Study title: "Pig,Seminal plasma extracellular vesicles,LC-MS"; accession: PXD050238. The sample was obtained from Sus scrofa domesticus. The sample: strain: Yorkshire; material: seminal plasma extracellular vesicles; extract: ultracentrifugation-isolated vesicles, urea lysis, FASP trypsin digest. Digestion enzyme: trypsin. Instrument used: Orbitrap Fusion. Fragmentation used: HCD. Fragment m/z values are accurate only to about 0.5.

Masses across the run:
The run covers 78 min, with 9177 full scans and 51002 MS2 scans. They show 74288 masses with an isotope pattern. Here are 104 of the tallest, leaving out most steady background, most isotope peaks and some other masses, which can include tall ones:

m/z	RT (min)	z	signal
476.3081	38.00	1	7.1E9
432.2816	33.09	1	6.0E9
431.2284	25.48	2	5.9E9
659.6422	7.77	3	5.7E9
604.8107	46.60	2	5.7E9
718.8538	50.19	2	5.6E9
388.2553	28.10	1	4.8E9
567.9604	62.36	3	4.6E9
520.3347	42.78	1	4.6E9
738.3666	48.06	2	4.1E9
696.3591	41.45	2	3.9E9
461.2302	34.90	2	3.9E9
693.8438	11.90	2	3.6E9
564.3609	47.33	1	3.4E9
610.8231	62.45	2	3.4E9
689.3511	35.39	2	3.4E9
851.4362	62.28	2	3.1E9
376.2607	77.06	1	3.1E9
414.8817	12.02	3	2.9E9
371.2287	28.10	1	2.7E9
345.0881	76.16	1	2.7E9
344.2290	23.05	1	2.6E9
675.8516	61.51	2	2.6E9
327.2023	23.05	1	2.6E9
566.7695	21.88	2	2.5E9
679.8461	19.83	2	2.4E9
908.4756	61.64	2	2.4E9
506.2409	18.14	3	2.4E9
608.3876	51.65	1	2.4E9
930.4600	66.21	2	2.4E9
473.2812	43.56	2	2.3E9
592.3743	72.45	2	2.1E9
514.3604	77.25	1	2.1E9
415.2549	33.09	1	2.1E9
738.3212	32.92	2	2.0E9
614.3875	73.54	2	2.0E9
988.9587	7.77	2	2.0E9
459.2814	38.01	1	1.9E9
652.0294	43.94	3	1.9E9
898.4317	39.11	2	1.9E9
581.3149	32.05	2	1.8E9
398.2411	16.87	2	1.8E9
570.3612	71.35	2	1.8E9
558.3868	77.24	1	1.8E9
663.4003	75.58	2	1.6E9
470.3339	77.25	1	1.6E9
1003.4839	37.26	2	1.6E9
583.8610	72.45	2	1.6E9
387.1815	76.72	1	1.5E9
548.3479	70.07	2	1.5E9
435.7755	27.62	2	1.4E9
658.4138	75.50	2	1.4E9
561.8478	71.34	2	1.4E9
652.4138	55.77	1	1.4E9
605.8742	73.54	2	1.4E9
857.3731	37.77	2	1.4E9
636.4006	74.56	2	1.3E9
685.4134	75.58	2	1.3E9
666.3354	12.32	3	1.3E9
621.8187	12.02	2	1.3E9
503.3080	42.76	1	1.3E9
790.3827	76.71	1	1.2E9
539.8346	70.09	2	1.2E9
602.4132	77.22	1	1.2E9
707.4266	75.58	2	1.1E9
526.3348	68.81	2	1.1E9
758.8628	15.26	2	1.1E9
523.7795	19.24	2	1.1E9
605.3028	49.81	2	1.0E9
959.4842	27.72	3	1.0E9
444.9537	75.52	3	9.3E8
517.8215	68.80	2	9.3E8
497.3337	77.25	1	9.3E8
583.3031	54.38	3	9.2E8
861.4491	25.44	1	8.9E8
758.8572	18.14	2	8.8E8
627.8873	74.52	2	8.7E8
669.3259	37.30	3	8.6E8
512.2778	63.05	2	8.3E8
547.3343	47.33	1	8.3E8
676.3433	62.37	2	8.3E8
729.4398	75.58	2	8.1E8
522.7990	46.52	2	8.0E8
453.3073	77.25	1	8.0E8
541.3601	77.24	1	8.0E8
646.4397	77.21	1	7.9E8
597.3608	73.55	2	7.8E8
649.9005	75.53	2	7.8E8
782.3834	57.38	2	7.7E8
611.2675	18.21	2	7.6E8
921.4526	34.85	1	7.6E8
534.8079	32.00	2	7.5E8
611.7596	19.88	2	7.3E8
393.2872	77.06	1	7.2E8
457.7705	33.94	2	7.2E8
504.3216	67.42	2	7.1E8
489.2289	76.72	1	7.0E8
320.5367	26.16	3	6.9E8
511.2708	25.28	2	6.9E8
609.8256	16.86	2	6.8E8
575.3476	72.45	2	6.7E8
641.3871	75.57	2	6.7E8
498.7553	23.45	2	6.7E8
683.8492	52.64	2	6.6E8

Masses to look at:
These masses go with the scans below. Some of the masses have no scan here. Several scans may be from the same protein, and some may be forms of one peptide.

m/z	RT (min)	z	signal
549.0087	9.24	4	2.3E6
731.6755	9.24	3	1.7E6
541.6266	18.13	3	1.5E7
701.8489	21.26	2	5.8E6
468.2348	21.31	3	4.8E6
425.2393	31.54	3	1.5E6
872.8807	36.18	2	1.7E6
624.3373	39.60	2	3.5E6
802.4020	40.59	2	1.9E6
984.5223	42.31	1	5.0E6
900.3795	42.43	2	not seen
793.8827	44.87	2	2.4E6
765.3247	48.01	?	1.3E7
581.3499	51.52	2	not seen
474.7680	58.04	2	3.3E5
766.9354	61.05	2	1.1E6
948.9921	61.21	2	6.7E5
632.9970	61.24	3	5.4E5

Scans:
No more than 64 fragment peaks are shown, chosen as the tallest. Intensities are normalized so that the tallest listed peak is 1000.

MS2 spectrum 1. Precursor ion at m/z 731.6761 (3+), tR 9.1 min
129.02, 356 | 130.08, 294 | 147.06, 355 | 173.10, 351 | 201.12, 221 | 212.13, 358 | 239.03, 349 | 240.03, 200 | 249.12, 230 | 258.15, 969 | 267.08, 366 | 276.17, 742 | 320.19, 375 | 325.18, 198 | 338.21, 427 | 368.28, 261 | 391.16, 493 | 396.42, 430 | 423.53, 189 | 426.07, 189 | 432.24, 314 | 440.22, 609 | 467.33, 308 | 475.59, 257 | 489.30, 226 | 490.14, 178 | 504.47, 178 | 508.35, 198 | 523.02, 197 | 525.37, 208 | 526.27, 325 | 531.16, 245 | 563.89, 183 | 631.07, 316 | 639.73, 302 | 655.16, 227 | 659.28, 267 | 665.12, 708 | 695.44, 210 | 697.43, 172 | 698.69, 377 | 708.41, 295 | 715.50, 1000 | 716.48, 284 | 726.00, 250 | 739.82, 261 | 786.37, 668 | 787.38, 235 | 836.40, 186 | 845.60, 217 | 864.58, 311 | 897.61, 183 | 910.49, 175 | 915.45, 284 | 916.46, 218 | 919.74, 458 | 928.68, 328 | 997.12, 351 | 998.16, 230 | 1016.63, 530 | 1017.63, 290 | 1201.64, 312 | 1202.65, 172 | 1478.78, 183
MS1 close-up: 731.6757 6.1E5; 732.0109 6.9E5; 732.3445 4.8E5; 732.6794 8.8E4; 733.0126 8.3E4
Putative IDs:
#1 VTHETSAHEGQTEAPNIDEK | 0.99
Fragment ions: y1 (147.06) | y2 (276.17) | y3 (391.16) | y4 (504.47) | y6 (715.50) | y7 (786.37) | y8 (915.45) | y9 (1016.63) | y11 (1201.64) | y17^2 (928.68) | y18^2 (997.12) | y19^3 (698.69) | b2 (201.12) | b3 (338.21) | b4 (467.33) | b8^2 (432.24) | b10^2 (525.37) | b12^2 (639.73) | b14 (1478.78) | b14^2 (739.82) | b15^3 (526.27) | b16^2 (845.60) | y6-H2O (697.43) | b3-H2O (320.19) | b7-H2O (708.41) | b13-H2O^2 (695.44) | b16-H2O^2 (836.40) | a2 (173.10) | y10-H2O^2 or b16^3 (563.89) | y6 13C (716.48) | y7 13C (787.38) | y9 13C (1017.63) | y11 13C (1202.65)

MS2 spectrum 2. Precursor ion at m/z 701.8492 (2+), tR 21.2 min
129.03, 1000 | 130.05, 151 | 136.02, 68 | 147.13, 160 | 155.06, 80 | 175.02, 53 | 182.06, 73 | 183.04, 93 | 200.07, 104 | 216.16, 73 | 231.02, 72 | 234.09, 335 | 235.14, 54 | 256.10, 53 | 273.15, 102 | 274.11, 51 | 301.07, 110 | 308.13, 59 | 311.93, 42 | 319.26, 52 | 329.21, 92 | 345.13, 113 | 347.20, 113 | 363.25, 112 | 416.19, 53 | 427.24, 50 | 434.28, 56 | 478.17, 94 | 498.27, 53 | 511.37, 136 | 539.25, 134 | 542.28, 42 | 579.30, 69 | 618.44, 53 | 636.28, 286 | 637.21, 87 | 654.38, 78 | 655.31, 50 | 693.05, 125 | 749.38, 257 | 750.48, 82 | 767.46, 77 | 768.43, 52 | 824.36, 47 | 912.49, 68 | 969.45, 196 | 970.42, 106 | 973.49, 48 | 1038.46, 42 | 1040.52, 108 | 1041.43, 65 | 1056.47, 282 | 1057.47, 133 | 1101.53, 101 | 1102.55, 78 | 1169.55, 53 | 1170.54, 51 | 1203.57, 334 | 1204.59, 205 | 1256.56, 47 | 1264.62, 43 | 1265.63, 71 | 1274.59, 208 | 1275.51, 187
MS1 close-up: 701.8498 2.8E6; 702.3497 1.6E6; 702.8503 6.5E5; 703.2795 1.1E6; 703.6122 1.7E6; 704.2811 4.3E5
Putative IDs:
#1 KAFSGYLGTDESK | 0.99
Fragment ions: y1 (147.13) | y2 (234.09) | y3 (363.25) | y4 (478.17) | y5 (579.30) | y6 (636.28) | y7 (749.38) | y8 (912.49) | y9 (969.45) | y10 (1056.47) | y11 (1203.57) | y12 (1274.59) | b2 (200.07) | b3 (347.20) | b4 (434.28) | b6 (654.38) | b7 (767.46) | b8 (824.36) | b10 (1040.52) | b11 (1169.55) | y1-H2O (129.03) | y2-H2O (216.16) | y3-H2O (345.13) | y10-H2O (1038.46) | b2-H2O (182.06) | b2-NH3 (183.04) | b3-H2O (329.21) | b4-H2O (416.19) | a3 (319.26) | parent-H2O^2 (693.05) | immonium Y (136.02) | y6 13C (637.21) | y7 13C (750.48) | y9 13C (970.42) | b10 13C (1041.43) | y10 13C (1057.47) | y11 13C (1204.59) | y12 13C (1275.51)

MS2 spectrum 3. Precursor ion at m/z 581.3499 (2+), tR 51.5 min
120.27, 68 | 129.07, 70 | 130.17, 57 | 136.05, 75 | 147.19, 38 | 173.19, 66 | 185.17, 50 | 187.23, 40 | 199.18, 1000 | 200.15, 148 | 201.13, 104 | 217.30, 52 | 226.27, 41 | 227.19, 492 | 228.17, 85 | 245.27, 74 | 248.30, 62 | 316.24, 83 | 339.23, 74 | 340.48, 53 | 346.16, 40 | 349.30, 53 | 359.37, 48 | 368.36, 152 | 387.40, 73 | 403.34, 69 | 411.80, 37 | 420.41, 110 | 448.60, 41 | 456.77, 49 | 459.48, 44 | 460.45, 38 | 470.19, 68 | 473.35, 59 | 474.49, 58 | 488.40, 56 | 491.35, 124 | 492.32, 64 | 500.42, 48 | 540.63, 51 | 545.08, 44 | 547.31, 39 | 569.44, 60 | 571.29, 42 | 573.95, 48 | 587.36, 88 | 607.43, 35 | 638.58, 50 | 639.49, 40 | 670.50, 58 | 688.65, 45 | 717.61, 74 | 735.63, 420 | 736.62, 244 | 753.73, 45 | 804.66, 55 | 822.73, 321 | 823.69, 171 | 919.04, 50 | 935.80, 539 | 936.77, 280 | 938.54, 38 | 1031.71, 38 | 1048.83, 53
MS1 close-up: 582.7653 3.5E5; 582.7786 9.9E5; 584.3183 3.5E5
Putative IDs:
#1 IILSPFAATTK | 0.99
Fragment ions: y1 (147.19) | y2 (248.30) | y3 (349.30) | y4 (420.41) | y5 (491.35) | y6 (638.58) | y7 (735.63) | y7^2 (368.36) | y8 (822.73) | y9 (935.80) | y10 (1048.83) | b2 (227.19) | b3 (340.48) | y5-H2O (473.35) | y7-H2O (717.61) | y8-H2O (804.66) | y10-NH3 (1031.71) | a2 (199.18) | immonium F (120.27) | y7 13C (736.62) | y8 13C (823.69) | y9 13C (936.77)

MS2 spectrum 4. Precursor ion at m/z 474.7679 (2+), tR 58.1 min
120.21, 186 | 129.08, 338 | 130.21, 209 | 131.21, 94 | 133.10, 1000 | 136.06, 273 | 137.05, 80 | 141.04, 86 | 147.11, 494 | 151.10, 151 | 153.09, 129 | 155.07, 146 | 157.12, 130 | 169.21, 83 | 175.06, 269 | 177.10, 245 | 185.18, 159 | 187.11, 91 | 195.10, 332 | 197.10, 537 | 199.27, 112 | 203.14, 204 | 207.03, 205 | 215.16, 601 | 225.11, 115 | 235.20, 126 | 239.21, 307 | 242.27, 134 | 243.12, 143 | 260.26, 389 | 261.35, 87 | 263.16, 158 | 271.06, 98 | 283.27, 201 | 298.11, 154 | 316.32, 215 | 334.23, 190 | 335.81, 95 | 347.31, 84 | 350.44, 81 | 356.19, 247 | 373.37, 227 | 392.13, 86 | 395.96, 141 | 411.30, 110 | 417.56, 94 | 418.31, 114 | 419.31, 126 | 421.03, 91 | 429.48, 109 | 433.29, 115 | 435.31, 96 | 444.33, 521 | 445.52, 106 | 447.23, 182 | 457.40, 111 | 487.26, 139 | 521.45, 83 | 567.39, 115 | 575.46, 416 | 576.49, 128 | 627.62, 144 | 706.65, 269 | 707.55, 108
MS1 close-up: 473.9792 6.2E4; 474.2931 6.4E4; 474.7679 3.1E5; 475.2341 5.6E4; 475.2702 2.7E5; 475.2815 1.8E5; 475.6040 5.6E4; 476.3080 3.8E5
Putative IDs:
#1 ELMMALLK | 0.99
Fragment ions: y1 (147.11) | y2 (260.26) | y3 (373.37) | y4 (444.33) | y5 (575.46) | b2 (243.12) | y1-H2O (129.08) | y2-H2O (242.27) | b2-H2O (225.11) | b3-H2O (356.19) | b4-H2O (487.26) | a2 (215.16) | y4 13C (445.52) | y5 13C (576.49)

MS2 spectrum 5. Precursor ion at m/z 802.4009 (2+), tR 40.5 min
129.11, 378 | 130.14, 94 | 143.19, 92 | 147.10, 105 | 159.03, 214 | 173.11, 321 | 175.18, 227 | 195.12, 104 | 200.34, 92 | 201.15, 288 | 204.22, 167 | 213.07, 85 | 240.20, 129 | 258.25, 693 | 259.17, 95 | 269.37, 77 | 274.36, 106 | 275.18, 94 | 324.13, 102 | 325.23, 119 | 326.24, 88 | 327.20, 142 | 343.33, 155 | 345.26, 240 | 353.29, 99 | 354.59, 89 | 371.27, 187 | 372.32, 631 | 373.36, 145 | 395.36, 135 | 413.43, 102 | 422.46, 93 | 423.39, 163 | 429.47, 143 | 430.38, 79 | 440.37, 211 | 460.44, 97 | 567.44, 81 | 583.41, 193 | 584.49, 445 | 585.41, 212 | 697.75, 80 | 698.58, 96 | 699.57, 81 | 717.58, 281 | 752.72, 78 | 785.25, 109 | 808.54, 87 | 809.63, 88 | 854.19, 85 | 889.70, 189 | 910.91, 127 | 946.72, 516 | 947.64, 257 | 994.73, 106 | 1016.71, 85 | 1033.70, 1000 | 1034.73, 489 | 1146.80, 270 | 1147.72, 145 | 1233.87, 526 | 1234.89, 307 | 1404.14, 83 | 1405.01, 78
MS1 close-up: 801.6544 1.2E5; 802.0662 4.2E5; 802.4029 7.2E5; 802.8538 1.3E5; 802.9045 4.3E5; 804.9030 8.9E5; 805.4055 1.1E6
Putative IDs:
#1 SLGLSLSGGDQEDAVR | 0.99
Fragment ions: y1 (175.18) | y2 (274.36) | y3 (345.26) | y4 (460.44) | y6 (717.58) | y8 (889.70) | y9 (946.72) | y10 (1033.70) | y11 (1146.80) | y12 (1233.87) | y14 (1404.14) | b2 (201.15) | b3 (258.25) | b4 (371.27) | y10-NH3 (1016.71) | b3-H2O (240.20) | b4-H2O (353.29) | b5-H2O (440.37) | a2 (173.11) | a4 (343.33) | y9 13C (947.64) | y10 13C (1034.73) | y11 13C (1147.72) | y12 13C (1234.89) | y14 13C (1405.01)

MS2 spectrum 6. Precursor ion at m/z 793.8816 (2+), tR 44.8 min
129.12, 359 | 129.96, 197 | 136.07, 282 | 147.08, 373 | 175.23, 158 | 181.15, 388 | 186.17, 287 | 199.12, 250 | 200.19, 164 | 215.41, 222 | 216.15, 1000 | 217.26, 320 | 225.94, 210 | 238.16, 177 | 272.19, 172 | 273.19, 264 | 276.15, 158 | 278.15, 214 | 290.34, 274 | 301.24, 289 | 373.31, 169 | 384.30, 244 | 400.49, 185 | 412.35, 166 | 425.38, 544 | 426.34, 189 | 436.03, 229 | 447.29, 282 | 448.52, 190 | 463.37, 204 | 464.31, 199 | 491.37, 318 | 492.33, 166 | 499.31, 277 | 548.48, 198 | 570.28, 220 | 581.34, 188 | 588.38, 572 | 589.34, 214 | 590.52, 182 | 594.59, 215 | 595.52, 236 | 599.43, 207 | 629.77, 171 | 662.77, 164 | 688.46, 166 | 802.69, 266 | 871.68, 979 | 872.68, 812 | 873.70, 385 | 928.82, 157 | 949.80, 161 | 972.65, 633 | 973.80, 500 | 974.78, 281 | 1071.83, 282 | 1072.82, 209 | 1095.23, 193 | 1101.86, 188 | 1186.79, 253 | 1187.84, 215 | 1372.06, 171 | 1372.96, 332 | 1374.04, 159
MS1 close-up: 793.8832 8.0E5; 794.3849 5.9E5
Putative IDs:
#1 SQGQDVTPSVYFMK | 0.99
Fragment ions: y1 (147.08) | y2 (278.15) | y3 (425.38) | y4 (588.38) | y7 (871.68) | y8 (972.65) | y9 (1071.83) | y10 (1186.79) | b2 (216.15) | b3 (273.19) | y1-H2O (129.12) | y4-H2O (570.28) | b2-NH3 (199.12) | b4-NH3 (384.30) | b5-NH3 (499.31) | a4 (373.31) | immonium Y (136.07) | y3 13C (426.34) | y4 13C (589.34) | y8 13C (973.80) | y9 13C (1072.82) | y10 13C (1187.84)

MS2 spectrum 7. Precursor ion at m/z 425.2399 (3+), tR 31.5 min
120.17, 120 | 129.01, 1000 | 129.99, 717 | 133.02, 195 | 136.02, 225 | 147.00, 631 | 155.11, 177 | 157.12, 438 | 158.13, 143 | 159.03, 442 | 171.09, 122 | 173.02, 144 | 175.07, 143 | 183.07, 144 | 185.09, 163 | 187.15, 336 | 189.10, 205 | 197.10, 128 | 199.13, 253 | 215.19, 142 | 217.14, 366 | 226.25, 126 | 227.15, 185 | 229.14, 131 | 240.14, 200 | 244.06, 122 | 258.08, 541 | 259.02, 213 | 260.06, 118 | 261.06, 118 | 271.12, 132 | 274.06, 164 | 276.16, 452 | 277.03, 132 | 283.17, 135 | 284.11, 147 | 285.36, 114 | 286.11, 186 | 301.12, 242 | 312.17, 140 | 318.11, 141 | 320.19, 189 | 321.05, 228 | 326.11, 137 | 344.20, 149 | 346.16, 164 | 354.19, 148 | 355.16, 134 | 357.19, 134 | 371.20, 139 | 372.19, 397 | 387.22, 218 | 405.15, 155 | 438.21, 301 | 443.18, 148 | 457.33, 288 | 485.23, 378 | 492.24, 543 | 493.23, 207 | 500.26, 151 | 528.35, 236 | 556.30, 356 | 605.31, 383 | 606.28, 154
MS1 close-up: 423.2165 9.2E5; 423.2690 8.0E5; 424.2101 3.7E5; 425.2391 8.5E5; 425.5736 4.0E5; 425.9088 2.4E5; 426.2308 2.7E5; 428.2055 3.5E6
Putative IDs:
#1 KGDAIALLSEEK | 0.99
Fragment ions: y1 (147.00) | y2 (276.16) | y3 (405.15) | y4 (492.24) | y5 (605.31) | b3 (301.12) | b4 (372.19) | b5 (485.23) | b6 (556.30) | y3-H2O (387.22) | b3-H2O (283.17) | b3-NH3 (284.11) | b4-H2O (354.19) | y4 13C (493.23) | y5 13C (606.28)

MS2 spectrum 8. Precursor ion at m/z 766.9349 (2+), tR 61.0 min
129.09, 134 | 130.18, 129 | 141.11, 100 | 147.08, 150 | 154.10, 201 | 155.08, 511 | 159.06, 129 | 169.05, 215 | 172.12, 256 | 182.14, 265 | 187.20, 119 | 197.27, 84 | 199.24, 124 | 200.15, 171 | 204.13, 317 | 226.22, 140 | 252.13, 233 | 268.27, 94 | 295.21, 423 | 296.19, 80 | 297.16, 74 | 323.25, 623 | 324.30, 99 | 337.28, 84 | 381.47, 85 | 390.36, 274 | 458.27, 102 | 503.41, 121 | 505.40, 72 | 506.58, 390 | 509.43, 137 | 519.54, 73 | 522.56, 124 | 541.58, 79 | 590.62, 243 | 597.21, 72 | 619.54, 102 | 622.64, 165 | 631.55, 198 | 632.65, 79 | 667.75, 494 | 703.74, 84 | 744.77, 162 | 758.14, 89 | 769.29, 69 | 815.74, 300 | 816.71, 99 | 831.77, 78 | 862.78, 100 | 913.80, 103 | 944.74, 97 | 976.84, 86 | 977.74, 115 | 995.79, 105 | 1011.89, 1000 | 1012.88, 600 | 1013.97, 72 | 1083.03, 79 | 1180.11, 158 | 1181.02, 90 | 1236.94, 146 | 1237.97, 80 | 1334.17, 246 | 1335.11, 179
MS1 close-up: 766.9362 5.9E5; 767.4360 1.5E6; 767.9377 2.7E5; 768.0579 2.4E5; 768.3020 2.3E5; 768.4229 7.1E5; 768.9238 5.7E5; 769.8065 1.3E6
Putative IDs:
#1 QAPGPAPVALQLWGK | 0.99
Fragment ions: y1 (147.08) | y2 (204.13) | y3 (390.36) | y4 (503.41) | y5 (631.55) | y6 (744.77) | y7 (815.74) | y8^2 (458.27) | y9 (1011.89) | y9^2 (506.58) | y10 (1083.03) | y11 (1180.11) | y11^2 (590.62) | y12 (1236.94) | y13 (1334.17) | y13^2 (667.75) | b2 (200.15) | b6 (522.56) | b7 (619.54) | b2-H2O (182.14) | b4-NH3 (337.28) | b6-NH3 (505.40) | a2 (172.12) | parent-H2O^2 (758.14) | immonium W (159.06) | y5 13C (632.65) | y7 13C (816.71) | y9 13C (1012.88) | y11 13C (1181.02) | y12 13C (1237.97) | y13 13C (1335.11)

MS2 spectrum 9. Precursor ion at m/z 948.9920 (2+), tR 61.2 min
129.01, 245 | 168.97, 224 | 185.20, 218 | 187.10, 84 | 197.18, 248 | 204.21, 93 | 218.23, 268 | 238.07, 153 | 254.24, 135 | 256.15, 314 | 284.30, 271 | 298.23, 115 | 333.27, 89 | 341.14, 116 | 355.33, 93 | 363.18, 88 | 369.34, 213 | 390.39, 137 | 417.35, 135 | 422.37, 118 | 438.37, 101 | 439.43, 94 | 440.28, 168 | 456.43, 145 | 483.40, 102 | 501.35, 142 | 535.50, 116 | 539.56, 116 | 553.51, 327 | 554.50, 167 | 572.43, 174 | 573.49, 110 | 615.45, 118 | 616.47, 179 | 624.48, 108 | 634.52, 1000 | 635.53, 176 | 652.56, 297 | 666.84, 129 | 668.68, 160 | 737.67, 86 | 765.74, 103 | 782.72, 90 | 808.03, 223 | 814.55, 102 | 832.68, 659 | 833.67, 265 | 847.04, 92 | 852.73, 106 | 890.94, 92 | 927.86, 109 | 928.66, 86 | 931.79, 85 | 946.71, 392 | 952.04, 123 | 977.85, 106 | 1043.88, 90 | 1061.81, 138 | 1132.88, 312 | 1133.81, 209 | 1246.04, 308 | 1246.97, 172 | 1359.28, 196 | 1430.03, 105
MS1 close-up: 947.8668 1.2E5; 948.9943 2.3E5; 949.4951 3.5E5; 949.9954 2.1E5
Putative IDs:
#1 VPSPSALLADNPTPFGN[Deamidated]AK | 0.98
Fragment ions: y2 (218.23) | y3 (333.27) | y4 (390.39) | y6 (634.52) | y8 (832.68) | y9 (946.71) | y10 (1061.81) | y11 (1132.88) | y12 (1246.04) | y14 (1430.03) | b2 (197.18) | b3 (284.30) | b6 (539.56) | b7 (652.56) | b8 (765.74) | y6-H2O (616.47) | y8-H2O (814.55) | a3 (256.15) | a7 (624.48) | a8 (737.67) | y6 13C (635.53) | y8 13C (833.67) | y11 13C (1133.81) | y12 13C (1246.97)

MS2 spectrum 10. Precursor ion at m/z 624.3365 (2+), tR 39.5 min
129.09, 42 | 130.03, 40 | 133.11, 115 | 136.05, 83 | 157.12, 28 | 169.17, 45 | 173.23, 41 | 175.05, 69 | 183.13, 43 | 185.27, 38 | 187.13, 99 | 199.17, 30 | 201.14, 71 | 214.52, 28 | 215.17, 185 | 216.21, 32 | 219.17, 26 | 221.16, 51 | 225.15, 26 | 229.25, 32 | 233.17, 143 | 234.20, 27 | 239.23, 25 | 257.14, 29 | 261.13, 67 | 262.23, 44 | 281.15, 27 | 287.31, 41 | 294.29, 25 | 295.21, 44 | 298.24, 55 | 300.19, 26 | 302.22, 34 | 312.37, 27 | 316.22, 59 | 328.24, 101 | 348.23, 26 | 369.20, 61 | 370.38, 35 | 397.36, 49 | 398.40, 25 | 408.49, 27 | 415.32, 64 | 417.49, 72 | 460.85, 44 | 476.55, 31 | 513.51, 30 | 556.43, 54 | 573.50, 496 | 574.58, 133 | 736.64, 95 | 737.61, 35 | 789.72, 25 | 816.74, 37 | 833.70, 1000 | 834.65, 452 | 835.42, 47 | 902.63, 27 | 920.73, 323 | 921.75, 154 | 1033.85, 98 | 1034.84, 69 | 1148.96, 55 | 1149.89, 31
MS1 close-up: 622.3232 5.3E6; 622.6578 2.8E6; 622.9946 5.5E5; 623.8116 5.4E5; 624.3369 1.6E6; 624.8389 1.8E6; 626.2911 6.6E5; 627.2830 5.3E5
Putative IDs:
#1 VDLSPYPTISR | 0.99
Fragment ions: y4 (476.55) | y5 (573.50) | y6 (736.64) | y7 (833.70) | y7^2 (417.49) | y8 (920.73) | y9 (1033.85) | b2 (215.17) | b3 (328.24) | b4 (415.32) | y5-NH3 (556.43) | y8-H2O (902.63) | b4-H2O (397.36) | a2 (187.13) | immonium Y (136.05) | y5 13C (574.58) | y6 13C (737.61) | y7 13C (834.65) | y8 13C (921.75) | y9 13C (1034.84)

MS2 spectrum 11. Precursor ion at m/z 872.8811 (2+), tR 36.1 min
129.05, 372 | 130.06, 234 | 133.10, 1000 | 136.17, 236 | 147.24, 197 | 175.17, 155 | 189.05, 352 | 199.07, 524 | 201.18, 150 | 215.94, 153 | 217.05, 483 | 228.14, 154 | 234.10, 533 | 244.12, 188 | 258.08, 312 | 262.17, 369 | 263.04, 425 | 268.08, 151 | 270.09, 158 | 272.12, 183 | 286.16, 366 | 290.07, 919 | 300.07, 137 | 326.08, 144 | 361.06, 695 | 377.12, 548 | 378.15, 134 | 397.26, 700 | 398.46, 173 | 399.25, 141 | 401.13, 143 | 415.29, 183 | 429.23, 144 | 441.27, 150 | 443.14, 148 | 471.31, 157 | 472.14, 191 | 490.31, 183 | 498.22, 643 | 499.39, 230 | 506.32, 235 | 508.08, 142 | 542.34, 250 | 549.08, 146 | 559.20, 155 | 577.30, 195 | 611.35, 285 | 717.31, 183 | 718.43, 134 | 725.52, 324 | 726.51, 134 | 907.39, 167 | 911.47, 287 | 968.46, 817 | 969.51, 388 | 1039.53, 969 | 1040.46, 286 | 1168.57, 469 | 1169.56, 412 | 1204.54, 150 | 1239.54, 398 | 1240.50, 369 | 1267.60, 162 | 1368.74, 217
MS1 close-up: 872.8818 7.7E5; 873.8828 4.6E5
Putative IDs:
#1 SEC[Carbamidomethyl]EAEAGWNLTYSK | 0.99
Fragment ions: y1 (147.24) | y2 (234.10) | y3 (397.26) | y4 (498.22) | y5 (611.35) | y6 (725.52) | y7 (911.47) | y8 (968.46) | y9 (1039.53) | y10 (1168.57) | y11 (1239.54) | y12 (1368.74) | b2 (217.05) | b3 (377.12) | b5 (577.30) | y1-H2O (129.05) | b2-H2O (199.07) | b5-H2O (559.20) | a2 (189.05) | immonium Y (136.17) | b3 13C (378.15) | y3 13C (398.46) | y4 13C (499.39) | y6 13C (726.51) | y8 13C (969.51) | y9 13C (1040.46) | y10 13C (1169.56) | y11 13C (1240.50)

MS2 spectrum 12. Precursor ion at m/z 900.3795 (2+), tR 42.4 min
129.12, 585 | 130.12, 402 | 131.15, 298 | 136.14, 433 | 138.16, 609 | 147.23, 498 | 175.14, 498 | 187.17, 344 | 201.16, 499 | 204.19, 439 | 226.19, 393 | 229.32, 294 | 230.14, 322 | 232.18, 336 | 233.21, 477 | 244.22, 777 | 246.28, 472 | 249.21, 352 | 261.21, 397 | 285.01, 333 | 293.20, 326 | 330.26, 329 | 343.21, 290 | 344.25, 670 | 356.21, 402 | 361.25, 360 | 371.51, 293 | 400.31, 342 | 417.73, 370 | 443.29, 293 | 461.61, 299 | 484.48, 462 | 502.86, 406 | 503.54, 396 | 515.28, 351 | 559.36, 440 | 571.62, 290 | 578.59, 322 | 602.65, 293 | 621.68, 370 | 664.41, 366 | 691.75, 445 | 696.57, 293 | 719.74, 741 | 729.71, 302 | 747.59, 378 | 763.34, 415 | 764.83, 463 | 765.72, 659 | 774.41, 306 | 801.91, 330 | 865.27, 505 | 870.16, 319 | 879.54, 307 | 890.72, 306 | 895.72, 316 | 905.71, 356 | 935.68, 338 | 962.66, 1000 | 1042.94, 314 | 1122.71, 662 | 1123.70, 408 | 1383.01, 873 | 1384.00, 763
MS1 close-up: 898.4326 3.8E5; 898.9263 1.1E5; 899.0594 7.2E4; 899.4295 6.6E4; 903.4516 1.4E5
Putative IDs:
#1 SSQDPYC[Carbamidomethyl]GWC[Carbamidomethyl]VVEGR | 0.99
Fragment ions: y2 (232.18) | y3 (361.25) | y5 (559.36) | y6 (719.74) | y7 (905.71) | y8 (962.66) | y9 (1122.71) | y11 (1383.01) | b5 (515.28) | y3-H2O (343.21) | y4-NH3 (443.29) | b4-H2O (400.31) | a2 (147.23) | b2 or y1 (175.14) | immonium Y (136.14) | y9 13C (1123.70) | y11 13C (1384.00)

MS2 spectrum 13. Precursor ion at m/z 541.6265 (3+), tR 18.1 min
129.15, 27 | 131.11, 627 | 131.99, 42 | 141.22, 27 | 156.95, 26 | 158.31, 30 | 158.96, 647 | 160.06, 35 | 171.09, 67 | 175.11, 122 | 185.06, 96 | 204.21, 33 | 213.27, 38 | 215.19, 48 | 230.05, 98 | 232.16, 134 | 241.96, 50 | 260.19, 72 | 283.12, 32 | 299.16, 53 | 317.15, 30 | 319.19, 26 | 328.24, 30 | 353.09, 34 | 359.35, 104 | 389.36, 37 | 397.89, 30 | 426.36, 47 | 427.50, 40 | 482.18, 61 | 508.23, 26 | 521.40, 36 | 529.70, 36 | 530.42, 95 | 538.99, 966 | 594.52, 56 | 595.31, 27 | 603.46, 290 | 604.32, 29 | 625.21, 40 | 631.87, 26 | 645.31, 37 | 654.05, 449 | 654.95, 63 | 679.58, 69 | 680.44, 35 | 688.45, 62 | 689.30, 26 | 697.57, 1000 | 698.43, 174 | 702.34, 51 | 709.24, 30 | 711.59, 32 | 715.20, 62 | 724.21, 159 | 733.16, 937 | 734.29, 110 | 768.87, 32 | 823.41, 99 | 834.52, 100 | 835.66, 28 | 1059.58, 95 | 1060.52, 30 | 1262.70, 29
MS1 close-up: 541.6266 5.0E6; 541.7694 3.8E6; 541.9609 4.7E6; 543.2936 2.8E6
Putative IDs:
#1 SAASTEPQGPRPVLGR | 0.99
Fragment ions: y1 (175.11) | y2 (232.16) | y7^2 (397.89) | y10^2 (538.99) | y11^2 (603.46) | y12^2 (654.05) | y14^2 (733.16) | b2 (158.96) | b3 (230.05) | b4 (317.15) | y2-NH3 (215.19) | y3-NH3 (328.24) | y8-NH3 (834.52) | y10-NH3 (1059.58) | b4-H2O (299.16) | a2 (131.11) | y6 or y13^2 (697.57) | y8-NH3 13C (835.66) | y10-NH3 13C (1060.52)

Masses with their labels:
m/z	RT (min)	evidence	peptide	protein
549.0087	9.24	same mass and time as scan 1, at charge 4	VTHETSAHEGQTEAPNIDEK	UCHL3
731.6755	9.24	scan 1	VTHETSAHEGQTEAPNIDEK	UCHL3
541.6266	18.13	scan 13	SAASTEPQGPRPVLGR	STARD10
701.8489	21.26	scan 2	KAFSGYLGTDESK	ESD
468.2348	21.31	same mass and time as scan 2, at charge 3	KAFSGYLGTDESK	ESD
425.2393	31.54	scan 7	KGDAIALLSEEK	SH3 domain-binding protein 4 (A0A8D0T1X8)
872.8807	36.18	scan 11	SEC[Carbamidomethyl]EAEAGWNLTYSK	STARD10
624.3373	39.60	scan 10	VDLSPYPTISR	GSTZ1
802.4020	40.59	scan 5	SLGLSLSGGDQEDAVR	NAGK
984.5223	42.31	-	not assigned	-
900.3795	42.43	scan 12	SSQDPYC[Carbamidomethyl]GWC[Carbamidomethyl]VVEGR	PLXNB2
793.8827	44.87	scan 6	SQGQDVTPSVYFMK	UCHL3
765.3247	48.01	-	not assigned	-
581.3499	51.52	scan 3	IILSPFAATTK	SH3 domain-binding protein 4 (A0A8D0T1X8)
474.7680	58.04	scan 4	ELMMALLK	SH3 domain-binding protein 4 (A0A8D0T1X8)
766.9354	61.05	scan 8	QAPGPAPVALQLWGK	SH3 domain-binding protein 4 (A0A8D0T1X8)
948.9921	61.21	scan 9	VPSPSALLADNPTPFGN[Deamidated]AK	SH3 domain-binding protein 4 (A0A8D0T1X8)
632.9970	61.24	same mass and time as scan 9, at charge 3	VPSPSALLADNPTPFGN[Deamidated]AK	SH3 domain-binding protein 4 (A0A8D0T1X8)

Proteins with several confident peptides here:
- Scans 1 and 6: 2 peptides of Ubiquitin carboxyl-terminal hydrolase isozyme L3 (UCHL3, Q06AB3). These scans cover residues 75-88 and 146-165 of its 230 residues.
- Scans 3, 4, 7, 8 and 9: 5 peptides of SH3 domain-binding protein 4 (A0A8D0T1X8). These scans cover residues 92-110, 565-579, 687-697, 732-743 and 876-883 of its 1016 residues.
- Scans 11 and 13: 2 peptides of START domain-containing protein 10 (STARD10, A0A287A5S1). These scans cover residues 186-201 and 217-231 of its 473 residues.